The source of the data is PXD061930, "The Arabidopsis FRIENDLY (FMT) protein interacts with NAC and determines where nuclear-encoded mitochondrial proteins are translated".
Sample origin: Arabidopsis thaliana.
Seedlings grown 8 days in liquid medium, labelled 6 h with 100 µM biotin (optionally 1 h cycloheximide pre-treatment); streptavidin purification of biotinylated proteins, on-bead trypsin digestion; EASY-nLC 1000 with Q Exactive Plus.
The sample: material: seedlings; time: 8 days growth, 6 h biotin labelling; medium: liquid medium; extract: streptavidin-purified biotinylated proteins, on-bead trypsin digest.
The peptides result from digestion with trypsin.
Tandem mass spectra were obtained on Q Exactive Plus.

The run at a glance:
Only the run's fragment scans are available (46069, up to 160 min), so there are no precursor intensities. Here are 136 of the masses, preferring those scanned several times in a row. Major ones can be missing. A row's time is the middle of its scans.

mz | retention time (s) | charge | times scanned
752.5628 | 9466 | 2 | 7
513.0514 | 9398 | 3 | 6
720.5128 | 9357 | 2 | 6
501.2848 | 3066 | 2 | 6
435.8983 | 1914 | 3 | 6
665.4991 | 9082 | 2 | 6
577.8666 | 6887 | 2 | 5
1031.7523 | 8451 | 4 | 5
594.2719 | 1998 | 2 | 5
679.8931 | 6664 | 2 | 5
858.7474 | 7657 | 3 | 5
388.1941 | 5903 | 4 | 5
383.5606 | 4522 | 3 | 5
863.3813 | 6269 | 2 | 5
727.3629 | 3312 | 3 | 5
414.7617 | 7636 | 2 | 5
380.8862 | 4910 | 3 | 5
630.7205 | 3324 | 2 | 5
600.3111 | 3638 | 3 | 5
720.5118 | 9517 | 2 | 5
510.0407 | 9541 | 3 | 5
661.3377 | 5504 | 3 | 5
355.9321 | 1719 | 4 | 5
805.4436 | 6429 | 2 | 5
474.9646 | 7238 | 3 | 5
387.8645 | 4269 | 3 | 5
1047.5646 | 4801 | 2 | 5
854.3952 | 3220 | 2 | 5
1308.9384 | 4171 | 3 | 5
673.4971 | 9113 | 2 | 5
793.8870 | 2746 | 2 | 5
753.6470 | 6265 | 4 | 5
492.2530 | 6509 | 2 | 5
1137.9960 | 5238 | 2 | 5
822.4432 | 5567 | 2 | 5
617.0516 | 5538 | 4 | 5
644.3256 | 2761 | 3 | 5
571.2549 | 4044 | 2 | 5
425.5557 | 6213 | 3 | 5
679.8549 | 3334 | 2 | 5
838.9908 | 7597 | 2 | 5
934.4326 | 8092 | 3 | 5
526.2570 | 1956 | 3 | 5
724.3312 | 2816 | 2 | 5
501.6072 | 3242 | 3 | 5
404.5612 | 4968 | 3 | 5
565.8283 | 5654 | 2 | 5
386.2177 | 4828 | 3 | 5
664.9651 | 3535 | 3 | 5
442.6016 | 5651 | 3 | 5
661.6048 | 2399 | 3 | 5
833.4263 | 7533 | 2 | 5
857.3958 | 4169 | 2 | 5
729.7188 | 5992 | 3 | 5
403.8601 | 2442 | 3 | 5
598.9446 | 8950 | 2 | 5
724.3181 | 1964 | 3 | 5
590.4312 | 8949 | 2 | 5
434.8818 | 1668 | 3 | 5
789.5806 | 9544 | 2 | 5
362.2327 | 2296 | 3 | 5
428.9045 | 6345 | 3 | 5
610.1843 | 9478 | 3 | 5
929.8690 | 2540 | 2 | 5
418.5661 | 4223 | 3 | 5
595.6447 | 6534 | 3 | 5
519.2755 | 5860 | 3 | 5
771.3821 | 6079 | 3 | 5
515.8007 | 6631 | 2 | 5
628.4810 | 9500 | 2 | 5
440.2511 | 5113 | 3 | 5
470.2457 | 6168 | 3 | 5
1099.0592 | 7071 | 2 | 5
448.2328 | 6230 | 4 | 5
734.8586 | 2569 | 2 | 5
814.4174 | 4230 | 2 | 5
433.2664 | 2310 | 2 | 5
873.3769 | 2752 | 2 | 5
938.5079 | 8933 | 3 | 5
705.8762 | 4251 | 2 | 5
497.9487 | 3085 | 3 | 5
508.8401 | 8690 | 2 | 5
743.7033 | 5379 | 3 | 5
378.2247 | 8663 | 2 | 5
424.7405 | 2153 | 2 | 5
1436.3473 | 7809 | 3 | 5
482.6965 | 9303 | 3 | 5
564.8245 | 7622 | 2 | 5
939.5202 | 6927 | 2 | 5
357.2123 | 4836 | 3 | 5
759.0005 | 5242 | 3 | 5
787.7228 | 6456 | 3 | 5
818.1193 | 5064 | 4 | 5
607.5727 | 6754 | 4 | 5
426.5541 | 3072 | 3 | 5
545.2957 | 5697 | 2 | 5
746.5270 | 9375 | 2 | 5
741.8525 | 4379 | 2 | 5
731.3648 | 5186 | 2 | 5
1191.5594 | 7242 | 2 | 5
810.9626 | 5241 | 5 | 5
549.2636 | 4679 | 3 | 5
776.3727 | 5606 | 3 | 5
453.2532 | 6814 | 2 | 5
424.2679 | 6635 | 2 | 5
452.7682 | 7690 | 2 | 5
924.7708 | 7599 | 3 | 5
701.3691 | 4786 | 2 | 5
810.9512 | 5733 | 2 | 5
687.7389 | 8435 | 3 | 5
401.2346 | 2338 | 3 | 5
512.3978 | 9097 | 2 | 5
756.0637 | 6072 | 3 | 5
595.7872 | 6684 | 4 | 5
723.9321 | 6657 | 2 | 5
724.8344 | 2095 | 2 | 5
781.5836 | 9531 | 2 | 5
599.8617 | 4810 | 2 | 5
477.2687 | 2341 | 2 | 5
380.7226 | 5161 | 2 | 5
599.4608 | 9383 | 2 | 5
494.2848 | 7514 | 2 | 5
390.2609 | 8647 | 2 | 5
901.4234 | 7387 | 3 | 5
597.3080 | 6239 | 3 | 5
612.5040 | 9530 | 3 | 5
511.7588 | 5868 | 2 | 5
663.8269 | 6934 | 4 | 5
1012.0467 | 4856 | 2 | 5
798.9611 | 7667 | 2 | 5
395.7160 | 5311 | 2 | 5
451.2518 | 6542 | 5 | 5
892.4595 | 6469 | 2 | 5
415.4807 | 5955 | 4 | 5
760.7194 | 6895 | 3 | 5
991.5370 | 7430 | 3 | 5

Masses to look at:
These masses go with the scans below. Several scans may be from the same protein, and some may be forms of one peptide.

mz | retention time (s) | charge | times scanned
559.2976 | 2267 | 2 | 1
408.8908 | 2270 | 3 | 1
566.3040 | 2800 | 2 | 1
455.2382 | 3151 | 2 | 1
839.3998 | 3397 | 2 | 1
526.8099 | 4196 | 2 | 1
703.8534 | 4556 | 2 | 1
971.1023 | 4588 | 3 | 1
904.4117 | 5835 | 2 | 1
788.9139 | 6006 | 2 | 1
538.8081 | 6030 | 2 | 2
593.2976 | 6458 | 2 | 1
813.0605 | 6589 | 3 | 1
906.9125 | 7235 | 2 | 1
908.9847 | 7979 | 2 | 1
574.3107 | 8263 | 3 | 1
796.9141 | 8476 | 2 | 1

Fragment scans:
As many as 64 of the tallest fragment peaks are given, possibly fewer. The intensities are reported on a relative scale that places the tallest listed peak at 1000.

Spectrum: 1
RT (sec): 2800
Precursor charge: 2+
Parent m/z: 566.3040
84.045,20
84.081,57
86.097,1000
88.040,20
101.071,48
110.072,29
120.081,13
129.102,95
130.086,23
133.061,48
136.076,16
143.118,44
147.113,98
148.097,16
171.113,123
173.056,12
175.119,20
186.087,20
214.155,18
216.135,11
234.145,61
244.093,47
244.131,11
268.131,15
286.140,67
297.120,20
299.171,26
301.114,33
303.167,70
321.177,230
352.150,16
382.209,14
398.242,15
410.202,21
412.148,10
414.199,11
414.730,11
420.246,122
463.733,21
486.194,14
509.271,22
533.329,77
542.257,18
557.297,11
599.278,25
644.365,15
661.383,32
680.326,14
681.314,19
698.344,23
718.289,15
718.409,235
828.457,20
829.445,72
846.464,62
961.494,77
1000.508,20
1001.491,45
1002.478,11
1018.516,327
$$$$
Best match: IGDQGQLVSSK
Confidence: very high, 99%
Competing matches: none
Peak annotations: 147.113: y1; 234.145: y2; 321.177: y3; 420.246: y4; 533.329: y5; 661.383: y6; 718.409: y7; 846.464: y8; 961.494: y9; 1018.516: y10; 171.113: b2; 286.140: b3; 414.199: b4; 599.278: b6; 129.102: y1-18; 130.086: y1-17; 216.135: y2-18; 303.167: y3-18; 644.365: y6-17; 828.457: y8-18; 829.445: y8-17; 414.730: y8-18(2+); 1000.508: y10-18; 1001.491: y10-17; 268.131: b3-18; 143.118: a2; 557.297: p-18(2+); 173.056: GD internal; 186.087: QG internal; 244.093: DQ internal; 299.171: GQL internal; 301.114: GDQ internal; 398.242: GQLV internal; 84.045: immonium Q-17; 84.081: immonium K-17; 86.097: immonium L/I; 88.040: immonium D; 101.071: immonium Q

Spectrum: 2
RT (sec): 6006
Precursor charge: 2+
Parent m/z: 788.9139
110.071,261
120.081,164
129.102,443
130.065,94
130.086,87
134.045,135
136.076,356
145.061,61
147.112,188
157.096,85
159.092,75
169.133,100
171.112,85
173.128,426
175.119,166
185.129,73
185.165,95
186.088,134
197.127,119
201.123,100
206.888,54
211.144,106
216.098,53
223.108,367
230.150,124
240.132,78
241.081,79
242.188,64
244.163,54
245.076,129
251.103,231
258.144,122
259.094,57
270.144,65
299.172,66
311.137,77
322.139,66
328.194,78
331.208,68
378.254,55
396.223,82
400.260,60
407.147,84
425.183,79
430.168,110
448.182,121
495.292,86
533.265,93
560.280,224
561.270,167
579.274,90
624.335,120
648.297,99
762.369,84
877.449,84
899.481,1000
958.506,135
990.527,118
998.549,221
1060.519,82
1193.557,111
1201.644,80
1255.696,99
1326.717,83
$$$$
Best match: SYASGLVPQGIVEEK
Confidence: high, 90%
Competing matches: none
Peak annotations: 147.112: y1; 899.481: y8; 998.549: y9; 1255.696: y12; 1326.717: y13; 251.103: b2; 322.139: b3; 579.274: b6; 129.102: y1-18; 130.086: y1-17; 258.144: y2-18; 448.182: b5-18; 561.270: b6-18; 223.108: a2; 216.098: ASG internal; 299.172: QGI internal; 396.223: PQGI internal; 495.292: PQGIV internal; 624.335: PQGIVE internal; 136.076: immonium Y

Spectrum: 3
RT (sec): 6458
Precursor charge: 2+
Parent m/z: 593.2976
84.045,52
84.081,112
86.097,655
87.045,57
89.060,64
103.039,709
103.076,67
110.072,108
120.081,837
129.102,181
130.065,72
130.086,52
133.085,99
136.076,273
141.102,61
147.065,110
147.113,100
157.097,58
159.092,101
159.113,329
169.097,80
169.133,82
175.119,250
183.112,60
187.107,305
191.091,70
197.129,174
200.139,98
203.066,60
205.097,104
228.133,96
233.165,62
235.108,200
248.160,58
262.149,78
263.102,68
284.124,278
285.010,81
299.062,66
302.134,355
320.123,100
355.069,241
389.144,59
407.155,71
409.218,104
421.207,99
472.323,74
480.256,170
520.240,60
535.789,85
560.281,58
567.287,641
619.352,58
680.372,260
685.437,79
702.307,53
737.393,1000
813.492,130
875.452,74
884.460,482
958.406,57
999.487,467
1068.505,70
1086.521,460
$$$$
Best match: VSDFGLSAFSR
Confidence: very high, 99%
Competing matches: none
Peak annotations: 175.119: y1; 262.149: y2; 409.218: y3; 480.256: y4; 567.287: y5; 680.372: y6; 737.393: y7; 884.460: y8; 999.487: y9; 1086.521: y10; 187.107: b2; 302.134: b3; 1068.505: y10-18; 169.097: b2-18; 284.124: b3-18; 159.113: a2; 203.066: SD internal; 205.097: FG internal; 235.108: FS internal; 263.102: DF internal; 320.123: DFG internal; 407.155: SDFG internal; 86.097: immonium L/I; 120.081: immonium F

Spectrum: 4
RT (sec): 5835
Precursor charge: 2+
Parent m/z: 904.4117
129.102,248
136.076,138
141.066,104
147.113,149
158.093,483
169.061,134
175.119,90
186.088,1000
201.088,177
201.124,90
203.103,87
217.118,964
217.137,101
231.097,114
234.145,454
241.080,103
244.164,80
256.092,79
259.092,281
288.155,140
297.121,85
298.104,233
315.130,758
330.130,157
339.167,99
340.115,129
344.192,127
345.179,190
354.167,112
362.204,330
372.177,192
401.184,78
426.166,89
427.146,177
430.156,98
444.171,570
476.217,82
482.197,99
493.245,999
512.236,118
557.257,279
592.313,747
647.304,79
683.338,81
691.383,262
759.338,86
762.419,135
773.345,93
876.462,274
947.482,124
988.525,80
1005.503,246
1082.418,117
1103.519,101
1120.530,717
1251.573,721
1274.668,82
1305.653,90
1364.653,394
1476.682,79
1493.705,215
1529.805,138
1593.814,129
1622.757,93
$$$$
Best match: NAEELMDENAVVMQSK
Confidence: very high, 99%
Competing matches: none
Peak annotations: 147.113: y1; 234.145: y2; 362.204: y3; 493.245: y4; 592.313: y5; 691.383: y6; 762.419: y7; 876.462: y8; 1005.503: y9; 1120.530: y10; 1251.573: y11; 1364.653: y12; 1493.705: y13; 1622.757: y14; 186.088: b2; 315.130: b3; 444.171: b4; 557.257: b5; 129.102: y1-18; 217.118: y2-17; 344.192: y3-18; 345.179: y3-17; 476.217: y4-17; 1476.682: y13-17; 169.061: b2-17; 297.121: b3-18; 298.104: b3-17; 426.166: b4-18; 427.146: b4-17; 158.093: a2; 201.088: AE internal; 231.097: EE-28 internal; 241.080: EE-18 internal; 259.092: EE internal; 330.130: AEE internal; 354.167: EEL-18 internal; 372.177: EEL internal; 430.156: DENA internal

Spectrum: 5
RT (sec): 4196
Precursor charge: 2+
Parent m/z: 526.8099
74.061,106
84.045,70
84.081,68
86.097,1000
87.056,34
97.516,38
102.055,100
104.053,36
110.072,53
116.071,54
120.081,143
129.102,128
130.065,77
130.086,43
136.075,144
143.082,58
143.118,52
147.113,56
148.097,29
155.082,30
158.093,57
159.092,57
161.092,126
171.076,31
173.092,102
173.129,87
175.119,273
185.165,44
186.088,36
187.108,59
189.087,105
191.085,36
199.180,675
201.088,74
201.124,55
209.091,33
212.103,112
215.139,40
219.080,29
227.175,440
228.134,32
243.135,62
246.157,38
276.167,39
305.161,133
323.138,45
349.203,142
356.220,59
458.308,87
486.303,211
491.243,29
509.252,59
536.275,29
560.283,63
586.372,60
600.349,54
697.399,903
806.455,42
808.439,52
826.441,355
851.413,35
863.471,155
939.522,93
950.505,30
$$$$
Best match: ILEPNPITR
Confidence: very high, 99%
Competing matches: none
Peak annotations: 175.119: y1; 276.167: y2; 486.303: y4; 600.349: y5; 697.399: y6; 349.203: y6(2+); 826.441: y7; 939.522: y8; 227.175: b2; 356.220: b3; 158.093: y1-17; 199.180: a2; 212.103: PN internal; 215.139: IT internal; 243.135: LE internal; 74.061: immonium T; 84.045: immonium E-18; 86.097: immonium L/I; 87.056: immonium N; 102.055: immonium E
Probably co-isolated: TSGGYQGLLR (2+), giving 189.087: b2; 458.308: y4; 806.455: y7; 863.471: y8; 950.505: y9

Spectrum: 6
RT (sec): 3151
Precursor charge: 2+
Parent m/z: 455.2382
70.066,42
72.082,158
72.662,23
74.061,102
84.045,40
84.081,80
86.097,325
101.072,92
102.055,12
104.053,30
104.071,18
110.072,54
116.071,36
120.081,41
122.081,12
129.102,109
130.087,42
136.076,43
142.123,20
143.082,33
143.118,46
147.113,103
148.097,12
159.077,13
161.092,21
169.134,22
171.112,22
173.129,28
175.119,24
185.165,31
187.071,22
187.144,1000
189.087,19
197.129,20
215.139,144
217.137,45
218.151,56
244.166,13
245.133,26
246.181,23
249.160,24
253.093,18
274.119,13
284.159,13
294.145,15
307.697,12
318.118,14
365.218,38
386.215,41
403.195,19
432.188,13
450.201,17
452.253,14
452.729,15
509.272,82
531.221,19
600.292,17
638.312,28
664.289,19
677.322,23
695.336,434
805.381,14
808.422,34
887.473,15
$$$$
Best match: TLGEGSFAK
Confidence: very high, 99%
Competing matches: none
Peak annotations: 147.113: y1; 218.151: y2; 365.218: y3; 452.253: y4; 509.272: y5; 638.312: y6; 695.336: y7; 808.422: y8; 215.139: b2; 129.102: y1-18; 130.087: y1-17; 677.322: y7-18; 197.129: b2-18; 74.061: a1; 187.144: a2; 244.166: a3; 143.118: LG-28 internal; 159.077: GE-28 internal; 171.112: LG internal; 187.071: GE internal; 84.045: immonium E-18; 84.081: immonium K-17; 86.097: immonium L/I; 102.055: immonium E; 120.081: immonium F

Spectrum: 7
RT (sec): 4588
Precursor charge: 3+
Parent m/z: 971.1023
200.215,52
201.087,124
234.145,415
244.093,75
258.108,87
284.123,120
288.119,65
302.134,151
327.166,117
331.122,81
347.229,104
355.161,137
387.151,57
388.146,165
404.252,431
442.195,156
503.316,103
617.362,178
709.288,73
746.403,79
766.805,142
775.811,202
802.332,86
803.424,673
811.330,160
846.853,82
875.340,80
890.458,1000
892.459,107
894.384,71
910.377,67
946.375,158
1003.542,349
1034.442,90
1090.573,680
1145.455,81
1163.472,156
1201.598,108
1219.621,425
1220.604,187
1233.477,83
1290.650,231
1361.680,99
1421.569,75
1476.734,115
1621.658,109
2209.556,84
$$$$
Best match: EATASSEKDDEGSQDAAESLSGENVGISK
Confidence: very high, 99%
Competing matches: none
Peak annotations: 234.145: y2; 347.229: y3; 404.252: y4; 503.316: y5; 617.362: y6; 746.403: y7; 803.424: y8; 890.458: y9; 1003.542: y10; 1090.573: y11; 1219.621: y12; 1290.650: y13; 1361.680: y14; 1476.734: y15; 201.087: b2; 302.134: b3; 1034.442: b10; 1163.472: b11; 775.811: b15(2+); 1621.658: b16; 811.330: b16(2+); 846.853: b17(2+); 1201.598: y12-18; 284.123: b3-18; 355.161: b4-18; 442.195: b5-18; 1145.455: b11-18; 709.288: b14-18(2+); 766.805: b15-18(2+); 802.332: b16-18(2+); 946.375: b19-17(2+); 244.093: QD internal; 258.108: DAA internal; 288.119: AES internal; 387.151: DAAE internal; 388.146: GSQD internal

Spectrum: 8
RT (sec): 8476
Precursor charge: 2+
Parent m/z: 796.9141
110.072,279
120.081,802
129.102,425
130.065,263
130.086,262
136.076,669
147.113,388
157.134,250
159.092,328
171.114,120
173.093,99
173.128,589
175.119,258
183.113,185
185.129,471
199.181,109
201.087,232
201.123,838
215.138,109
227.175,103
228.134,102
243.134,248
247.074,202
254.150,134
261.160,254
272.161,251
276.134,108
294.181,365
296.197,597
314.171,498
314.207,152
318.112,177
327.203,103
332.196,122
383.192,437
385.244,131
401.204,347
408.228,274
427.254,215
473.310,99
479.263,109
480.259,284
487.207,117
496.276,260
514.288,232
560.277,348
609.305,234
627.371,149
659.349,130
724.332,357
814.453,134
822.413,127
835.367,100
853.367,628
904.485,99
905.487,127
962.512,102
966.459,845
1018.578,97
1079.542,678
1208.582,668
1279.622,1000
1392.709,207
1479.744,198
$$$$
Best match: ISIAELLEDEWFK
Confidence: very high, 99%
Competing matches: none
Peak annotations: 147.113: y1; 294.181: y2; 480.259: y3; 609.305: y4; 724.332: y5; 853.367: y6; 966.459: y7; 1079.542: y8; 1208.582: y9; 1279.622: y10; 1392.709: y11; 1479.744: y12; 201.123: b2; 314.207: b3; 385.244: b4; 514.288: b5; 627.371: b6; 129.102: y1-18; 130.086: y1-17; 835.367: y6-18; 183.113: b2-18; 296.197: b3-18; 496.276: b5-18; 173.128: a2; 157.134: IA-28 internal; 173.093: AE-28 internal; 185.129: IA internal; 199.181: LL-28 internal; 201.087: AE internal; 215.138: EL-28 internal; 227.175: LL internal; 243.134: EL internal; 254.150: SIA-18 internal; 272.161: SIA internal; 314.171: IAE internal; 401.204: SIAE internal; 427.254: IAEL internal; 487.207: LEDE internal; 120.081: immonium F; 159.092: immonium W

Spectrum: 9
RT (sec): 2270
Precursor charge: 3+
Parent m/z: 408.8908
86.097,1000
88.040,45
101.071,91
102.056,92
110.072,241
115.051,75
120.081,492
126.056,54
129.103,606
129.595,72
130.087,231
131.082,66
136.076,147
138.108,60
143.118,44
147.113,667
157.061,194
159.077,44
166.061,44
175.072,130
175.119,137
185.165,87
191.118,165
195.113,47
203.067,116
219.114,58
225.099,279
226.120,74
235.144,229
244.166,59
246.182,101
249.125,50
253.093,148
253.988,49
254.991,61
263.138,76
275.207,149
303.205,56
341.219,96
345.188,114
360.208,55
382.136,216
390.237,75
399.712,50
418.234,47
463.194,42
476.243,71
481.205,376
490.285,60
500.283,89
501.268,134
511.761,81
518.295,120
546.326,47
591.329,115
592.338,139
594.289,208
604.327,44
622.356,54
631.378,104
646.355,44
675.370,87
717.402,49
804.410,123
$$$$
Best match: DHEVLLQDKK
Confidence: very high, 99%
Competing matches: none
Peak annotations: 147.113: y1; 275.207: y2; 138.108: y2(2+); 390.237: y3; 518.295: y4; 631.378: y5; 253.093: b2; 382.136: b3; 481.205: b4; 594.289: b5; 129.103: y1-18; 130.087: y1-17; 129.595: y2-17(2+); 500.283: y4-18; 501.268: y4-17; 463.194: b4-18; 345.188: b6-18(2+); 88.040: a1; 225.099: a2; 86.097: immonium L/I; 101.071: immonium Q; 102.056: immonium E; 110.072: immonium H
Probably co-isolated: SDAFEEKDGVK (3+), giving 203.067: b2; 246.182: y2; 303.205: y3; 546.326: y5; 675.370: y6; 804.410: y7

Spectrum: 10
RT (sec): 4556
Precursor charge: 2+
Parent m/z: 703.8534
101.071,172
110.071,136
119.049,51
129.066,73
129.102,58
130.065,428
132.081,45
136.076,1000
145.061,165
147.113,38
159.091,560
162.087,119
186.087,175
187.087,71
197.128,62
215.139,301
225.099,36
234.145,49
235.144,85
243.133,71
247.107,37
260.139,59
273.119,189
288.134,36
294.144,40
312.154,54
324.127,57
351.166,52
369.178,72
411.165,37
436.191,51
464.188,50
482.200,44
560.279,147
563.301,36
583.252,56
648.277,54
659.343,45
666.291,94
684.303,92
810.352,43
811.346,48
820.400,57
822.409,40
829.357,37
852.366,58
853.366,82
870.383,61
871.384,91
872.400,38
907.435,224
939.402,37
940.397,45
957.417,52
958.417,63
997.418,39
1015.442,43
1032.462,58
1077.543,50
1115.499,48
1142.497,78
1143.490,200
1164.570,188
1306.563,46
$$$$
Best match: EISGLSEQSLESK
Confidence: very high, 99%
Competing matches: none
Peak annotations: 147.113: y1; 234.145: y2; 563.301: y5; 820.400: y7; 907.435: y8; 1077.543: y10; 1164.570: y11; 243.133: b2; 129.102: y1-18; 312.154: b3-18; 369.178: b4-18; 215.139: a2; 101.071: immonium Q

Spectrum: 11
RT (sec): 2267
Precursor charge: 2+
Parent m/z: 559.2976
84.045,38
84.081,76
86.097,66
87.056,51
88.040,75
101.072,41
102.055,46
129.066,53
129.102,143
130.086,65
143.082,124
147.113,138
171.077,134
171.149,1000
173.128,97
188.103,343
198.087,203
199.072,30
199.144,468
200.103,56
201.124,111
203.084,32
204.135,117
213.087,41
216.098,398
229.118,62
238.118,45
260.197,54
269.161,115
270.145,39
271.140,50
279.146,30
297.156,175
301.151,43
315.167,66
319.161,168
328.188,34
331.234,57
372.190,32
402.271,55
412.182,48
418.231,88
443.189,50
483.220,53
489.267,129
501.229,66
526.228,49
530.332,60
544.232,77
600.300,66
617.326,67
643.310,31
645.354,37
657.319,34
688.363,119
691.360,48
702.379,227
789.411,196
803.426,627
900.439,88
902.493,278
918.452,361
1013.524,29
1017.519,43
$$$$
Best match: NTVTGDQAAIK
Confidence: very high, 99%
Competing matches: none
Peak annotations: 147.113: y1; 260.197: y2; 331.234: y3; 402.271: y4; 530.332: y5; 645.354: y6; 702.379: y7; 803.426: y8; 902.493: y9; 216.098: b2; 315.167: b3; 129.102: y1-18; 130.086: y1-17; 198.087: b2-18; 199.072: b2-17; 297.156: b3-18; 87.056: a1; 188.103: a2; 271.140: QAA internal; 84.045: immonium Q-17; 84.081: immonium K-17; 86.097: immonium L/I; 88.040: immonium D; 101.072: immonium Q

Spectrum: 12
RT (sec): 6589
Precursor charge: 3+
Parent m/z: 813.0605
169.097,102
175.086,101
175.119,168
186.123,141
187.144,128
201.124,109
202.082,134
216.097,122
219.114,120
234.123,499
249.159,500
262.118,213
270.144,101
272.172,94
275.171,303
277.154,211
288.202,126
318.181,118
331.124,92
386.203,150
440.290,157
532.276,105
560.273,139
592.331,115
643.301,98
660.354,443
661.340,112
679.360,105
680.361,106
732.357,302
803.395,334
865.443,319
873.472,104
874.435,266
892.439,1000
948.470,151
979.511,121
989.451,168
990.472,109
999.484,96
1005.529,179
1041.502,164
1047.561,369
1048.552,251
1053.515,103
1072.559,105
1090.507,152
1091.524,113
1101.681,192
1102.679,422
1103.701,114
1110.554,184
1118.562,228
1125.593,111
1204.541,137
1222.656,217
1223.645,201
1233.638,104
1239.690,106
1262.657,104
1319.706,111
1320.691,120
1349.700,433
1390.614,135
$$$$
Best match: NFSSGLKDVVWNTDAAAEEQKQ
Confidence: very high, 99%
Competing matches: none
Peak annotations: 275.171: y2; 532.276: y4; 732.357: y6; 803.395: y7; 874.435: y8; 989.451: y9; 1090.507: y10; 1204.541: y11; 1390.614: y12; 262.118: b2; 948.470: b9; 1047.561: b10; 1233.638: b11; 386.203: y3-17; 643.301: y5-18; 234.123: a2; 331.124: NTD internal

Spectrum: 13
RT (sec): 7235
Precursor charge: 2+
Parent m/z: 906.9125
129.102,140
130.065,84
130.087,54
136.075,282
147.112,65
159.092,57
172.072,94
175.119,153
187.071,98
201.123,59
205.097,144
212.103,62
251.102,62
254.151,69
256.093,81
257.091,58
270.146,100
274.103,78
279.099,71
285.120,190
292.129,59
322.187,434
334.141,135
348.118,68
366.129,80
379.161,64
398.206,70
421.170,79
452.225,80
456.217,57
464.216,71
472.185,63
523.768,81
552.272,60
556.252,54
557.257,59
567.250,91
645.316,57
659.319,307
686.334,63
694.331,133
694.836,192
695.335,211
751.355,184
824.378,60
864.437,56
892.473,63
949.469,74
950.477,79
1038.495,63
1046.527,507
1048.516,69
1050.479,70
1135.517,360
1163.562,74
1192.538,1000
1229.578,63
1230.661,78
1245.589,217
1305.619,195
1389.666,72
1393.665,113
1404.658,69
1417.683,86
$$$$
Best match: FGESSIGPTNEWADFR
Confidence: very high, 99%
Competing matches: none
Peak annotations: 175.119: y1; 322.187: y2; 694.331: y5; 1135.517: y9; 1192.538: y10; 1305.619: y11; 205.097: b2; 334.141: b3; 421.170: b4; 824.378: y15-18(2+); 256.093: GES-18 internal; 274.103: GES internal; 159.092: immonium W

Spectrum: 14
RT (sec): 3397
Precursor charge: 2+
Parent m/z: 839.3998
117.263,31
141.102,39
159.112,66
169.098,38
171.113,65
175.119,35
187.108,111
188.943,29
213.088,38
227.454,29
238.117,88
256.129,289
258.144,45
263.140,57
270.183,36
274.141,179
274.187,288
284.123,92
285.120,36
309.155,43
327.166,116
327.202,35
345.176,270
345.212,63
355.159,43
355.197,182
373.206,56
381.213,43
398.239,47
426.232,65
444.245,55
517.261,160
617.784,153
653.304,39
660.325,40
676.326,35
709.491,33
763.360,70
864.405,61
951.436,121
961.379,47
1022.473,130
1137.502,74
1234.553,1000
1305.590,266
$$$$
Best match: VSSVAPDASTSGTEDVR
Confidence: very high, 99%
Competing matches: none
Peak annotations: 175.119: y1; 274.187: y2; 676.326: y6; 763.360: y7; 864.405: y8; 951.436: y9; 1022.473: y10; 1137.502: y11; 1234.553: y12; 617.784: y12(2+); 1305.590: y13; 653.304: y13(2+); 187.108: b2; 274.141: b3; 373.206: b4; 444.245: b5; 169.098: b2-18; 256.129: b3-18; 355.197: b4-18; 426.232: b5-18; 159.112: a2; 345.212: a4; 171.113: VA internal; 213.088: PD internal; 258.144: SVA internal; 284.123: APD internal; 345.176: SSVA internal; 355.159: APDA internal

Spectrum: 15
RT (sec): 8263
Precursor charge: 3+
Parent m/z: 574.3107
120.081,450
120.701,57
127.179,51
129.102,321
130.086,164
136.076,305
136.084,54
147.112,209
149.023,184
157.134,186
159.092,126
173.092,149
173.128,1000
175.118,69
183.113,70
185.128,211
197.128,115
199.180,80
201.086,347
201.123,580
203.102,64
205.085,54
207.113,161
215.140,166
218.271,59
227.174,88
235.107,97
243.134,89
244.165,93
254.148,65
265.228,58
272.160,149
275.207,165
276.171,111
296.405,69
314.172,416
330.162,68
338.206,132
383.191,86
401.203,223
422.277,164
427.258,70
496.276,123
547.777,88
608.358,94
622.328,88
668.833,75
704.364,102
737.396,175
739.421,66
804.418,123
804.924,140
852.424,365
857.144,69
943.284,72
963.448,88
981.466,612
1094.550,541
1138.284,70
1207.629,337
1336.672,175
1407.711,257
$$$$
Compared with scan 8, this peptide measures about 128.10 Da heavier. Shared peaks include scan 8's b2 and y1. Shifted by that mass: that scan's y2 to 422.277 (y3 here), y3 to 608.358 (y4 here), y4 to 737.396 (y5 here), y5 to 852.424 (y6 here), y6 to 981.466 (y7 here).
Best match: ISIAELLEDEWFKK
Confidence: very high, 99%
Competing matches: none
Peak annotations: 147.112: y1; 275.207: y2; 422.277: y3; 608.358: y4; 737.396: y5; 852.424: y6; 981.466: y7; 1094.550: y8; 547.777: y8(2+); 1207.629: y9; 1336.672: y10; 1407.711: y11; 704.364: y11(2+); 804.418: y13(2+); 201.123: b2; 129.102: y1-18; 130.086: y1-17; 963.448: y7-18; 183.113: b2-18; 496.276: b5-18; 173.128: a2; 157.134: IA-28 internal; 173.092: AE-28 internal; 185.128: IA internal; 199.180: LL-28 internal; 201.086: AE internal; 215.140: EL-28 internal; 227.174: LL internal; 243.134: EL internal; 254.148: SIA-18 internal; 272.160: SIA internal; 276.171: FK internal; 314.172: IAE internal; 401.203: SIAE internal; 120.081: immonium F; 159.092: immonium W; 804.924: y13(2+)+i

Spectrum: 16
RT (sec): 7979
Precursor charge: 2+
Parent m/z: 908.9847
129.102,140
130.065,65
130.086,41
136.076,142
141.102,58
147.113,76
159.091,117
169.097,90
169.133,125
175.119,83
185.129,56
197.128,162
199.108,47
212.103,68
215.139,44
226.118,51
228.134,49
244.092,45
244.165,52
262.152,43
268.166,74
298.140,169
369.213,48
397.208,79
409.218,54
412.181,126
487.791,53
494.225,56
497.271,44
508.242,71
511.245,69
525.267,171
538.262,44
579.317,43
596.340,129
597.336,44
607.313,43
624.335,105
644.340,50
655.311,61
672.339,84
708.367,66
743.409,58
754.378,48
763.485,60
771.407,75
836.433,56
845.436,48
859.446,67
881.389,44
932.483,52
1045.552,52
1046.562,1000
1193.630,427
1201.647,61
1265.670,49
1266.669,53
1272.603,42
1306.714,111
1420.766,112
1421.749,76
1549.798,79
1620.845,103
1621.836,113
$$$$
Best match: VPAENLFPLQAVEFSR
Confidence: very high, 99%
Competing matches: none
Peak annotations: 175.119: y1; 262.152: y2; 409.218: y3; 538.262: y4; 708.367: y6; 836.433: y7; 1046.562: y9; 1193.630: y10; 1306.714: y11; 1420.766: y12; 1549.798: y13; 1620.845: y14; 859.446: y15(2+); 197.128: b2; 268.166: b3; 397.208: b4; 511.245: b5; 624.335: b6; 771.407: b7; 932.483: y8-17; 494.225: b5-17; 607.313: b6-17; 754.378: b7-17; 169.133: a2; 369.213: a4; 596.340: a6; 743.409: a7; 141.102: PA-28 internal; 169.097: PA internal; 228.134: NL internal; 244.092: EN internal; 298.140: PAE internal; 412.181: PAEN internal; 525.267: PAENL internal; 672.339: PAENLF internal; 1621.836: y14+i

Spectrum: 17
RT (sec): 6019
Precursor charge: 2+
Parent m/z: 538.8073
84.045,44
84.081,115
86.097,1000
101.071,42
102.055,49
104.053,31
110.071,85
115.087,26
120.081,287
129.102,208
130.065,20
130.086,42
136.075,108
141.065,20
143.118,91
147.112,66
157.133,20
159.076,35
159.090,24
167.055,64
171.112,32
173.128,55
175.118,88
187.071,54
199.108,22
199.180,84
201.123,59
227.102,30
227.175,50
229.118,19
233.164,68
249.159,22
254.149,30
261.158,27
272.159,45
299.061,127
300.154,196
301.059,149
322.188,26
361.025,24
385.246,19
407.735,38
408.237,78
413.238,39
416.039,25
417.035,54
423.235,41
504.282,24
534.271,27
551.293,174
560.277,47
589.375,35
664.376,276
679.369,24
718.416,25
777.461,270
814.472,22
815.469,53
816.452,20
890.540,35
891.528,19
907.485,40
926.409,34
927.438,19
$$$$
Best match: ADILIQTFR
Confidence: very high, 99%
Competing matches: none
Peak annotations: 175.118: y1; 322.188: y2; 423.235: y3; 551.293: y4; 664.376: y5; 777.461: y6; 890.540: y7; 187.071: b2; 300.154: b3; 413.238: b4; 534.271: y4-17; 159.076: a2; 272.159: a3; 385.246: a4; 199.180: IL-28 internal; 201.123: DI-28 internal; 227.175: IL internal; 229.118: DI internal; 84.045: immonium Q-17; 86.097: immonium L/I; 101.071: immonium Q; 120.081: immonium F

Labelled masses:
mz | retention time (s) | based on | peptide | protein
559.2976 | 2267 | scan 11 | NTVTGDQAAIK | CIPK9
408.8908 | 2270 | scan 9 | DHEVLLQDKK | hypothetical protein (A0A7G2DX04)
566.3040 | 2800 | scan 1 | IGDQGQLVSSK | hypothetical protein (A0A7G2DX04)
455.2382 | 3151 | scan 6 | TLGEGSFAK | CIPK9
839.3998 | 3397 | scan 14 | VSSVAPDASTSGTEDVR | M3KE1
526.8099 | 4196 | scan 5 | ILEPNPITR | CIPK9
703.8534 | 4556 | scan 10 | EISGLSEQSLESK | hypothetical protein (A0A7G2DX04)
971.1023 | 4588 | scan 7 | EATASSEKDDEGSQDAAESLSGENVGISK | M3KE1
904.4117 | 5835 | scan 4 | NAEELMDENAVVMQSK | hypothetical protein (A0A7G2DX04)
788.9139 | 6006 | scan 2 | SYASGLVPQGIVEEK | Spatacsin carboxy-terminus protein (F4JW20)
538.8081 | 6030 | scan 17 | ADILIQTFR | hypothetical protein (A0A7G2DX04)
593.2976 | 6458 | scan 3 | VSDFGLSAFSR | CIPK9
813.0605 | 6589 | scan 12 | NFSSGLKDVVWNTDAAAEEQKQ | CIPK9
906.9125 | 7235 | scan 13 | FGESSIGPTNEWADFR | Spatacsin carboxy-terminus protein (F4JW20)
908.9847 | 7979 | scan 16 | VPAENLFPLQAVEFSR | M3KE1
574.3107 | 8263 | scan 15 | ISIAELLEDEWFKK | CIPK9
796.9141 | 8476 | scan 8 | ISIAELLEDEWFK | CIPK9

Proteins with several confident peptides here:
- Scans 1, 4, 9, 10 and 17: 5 peptides of hypothetical protein (AT9943_LOCUS2334, A0A7G2DX04). These scans cover residues 1171-1181, 1313-1322, 1533-1554 and 1615-1630 of its 1973 residues.
- Scans 2 and 13: 2 peptides of Spatacsin carboxy-terminus protein (At4g39420, F4JW20). These scans cover residues 365-380 and 978-992 of its 3184 residues.
- Scans 3, 5, 6, 8, 11, 12 and 15: 7 peptides of CBL-interacting serine/threonine-protein kinase 9 (CIPK9, Q9MAM1). These scans cover residues 24-32, 38-48, 158-168, 254-276 and 426-447 of its 447 residues.
- Scans 7, 14 and 16: 3 peptides of MAP3K epsilon protein kinase 1 (M3KE1, Q9LJD8). These scans cover residues 296-324, 563-578 and 853-869 of its 1368 residues.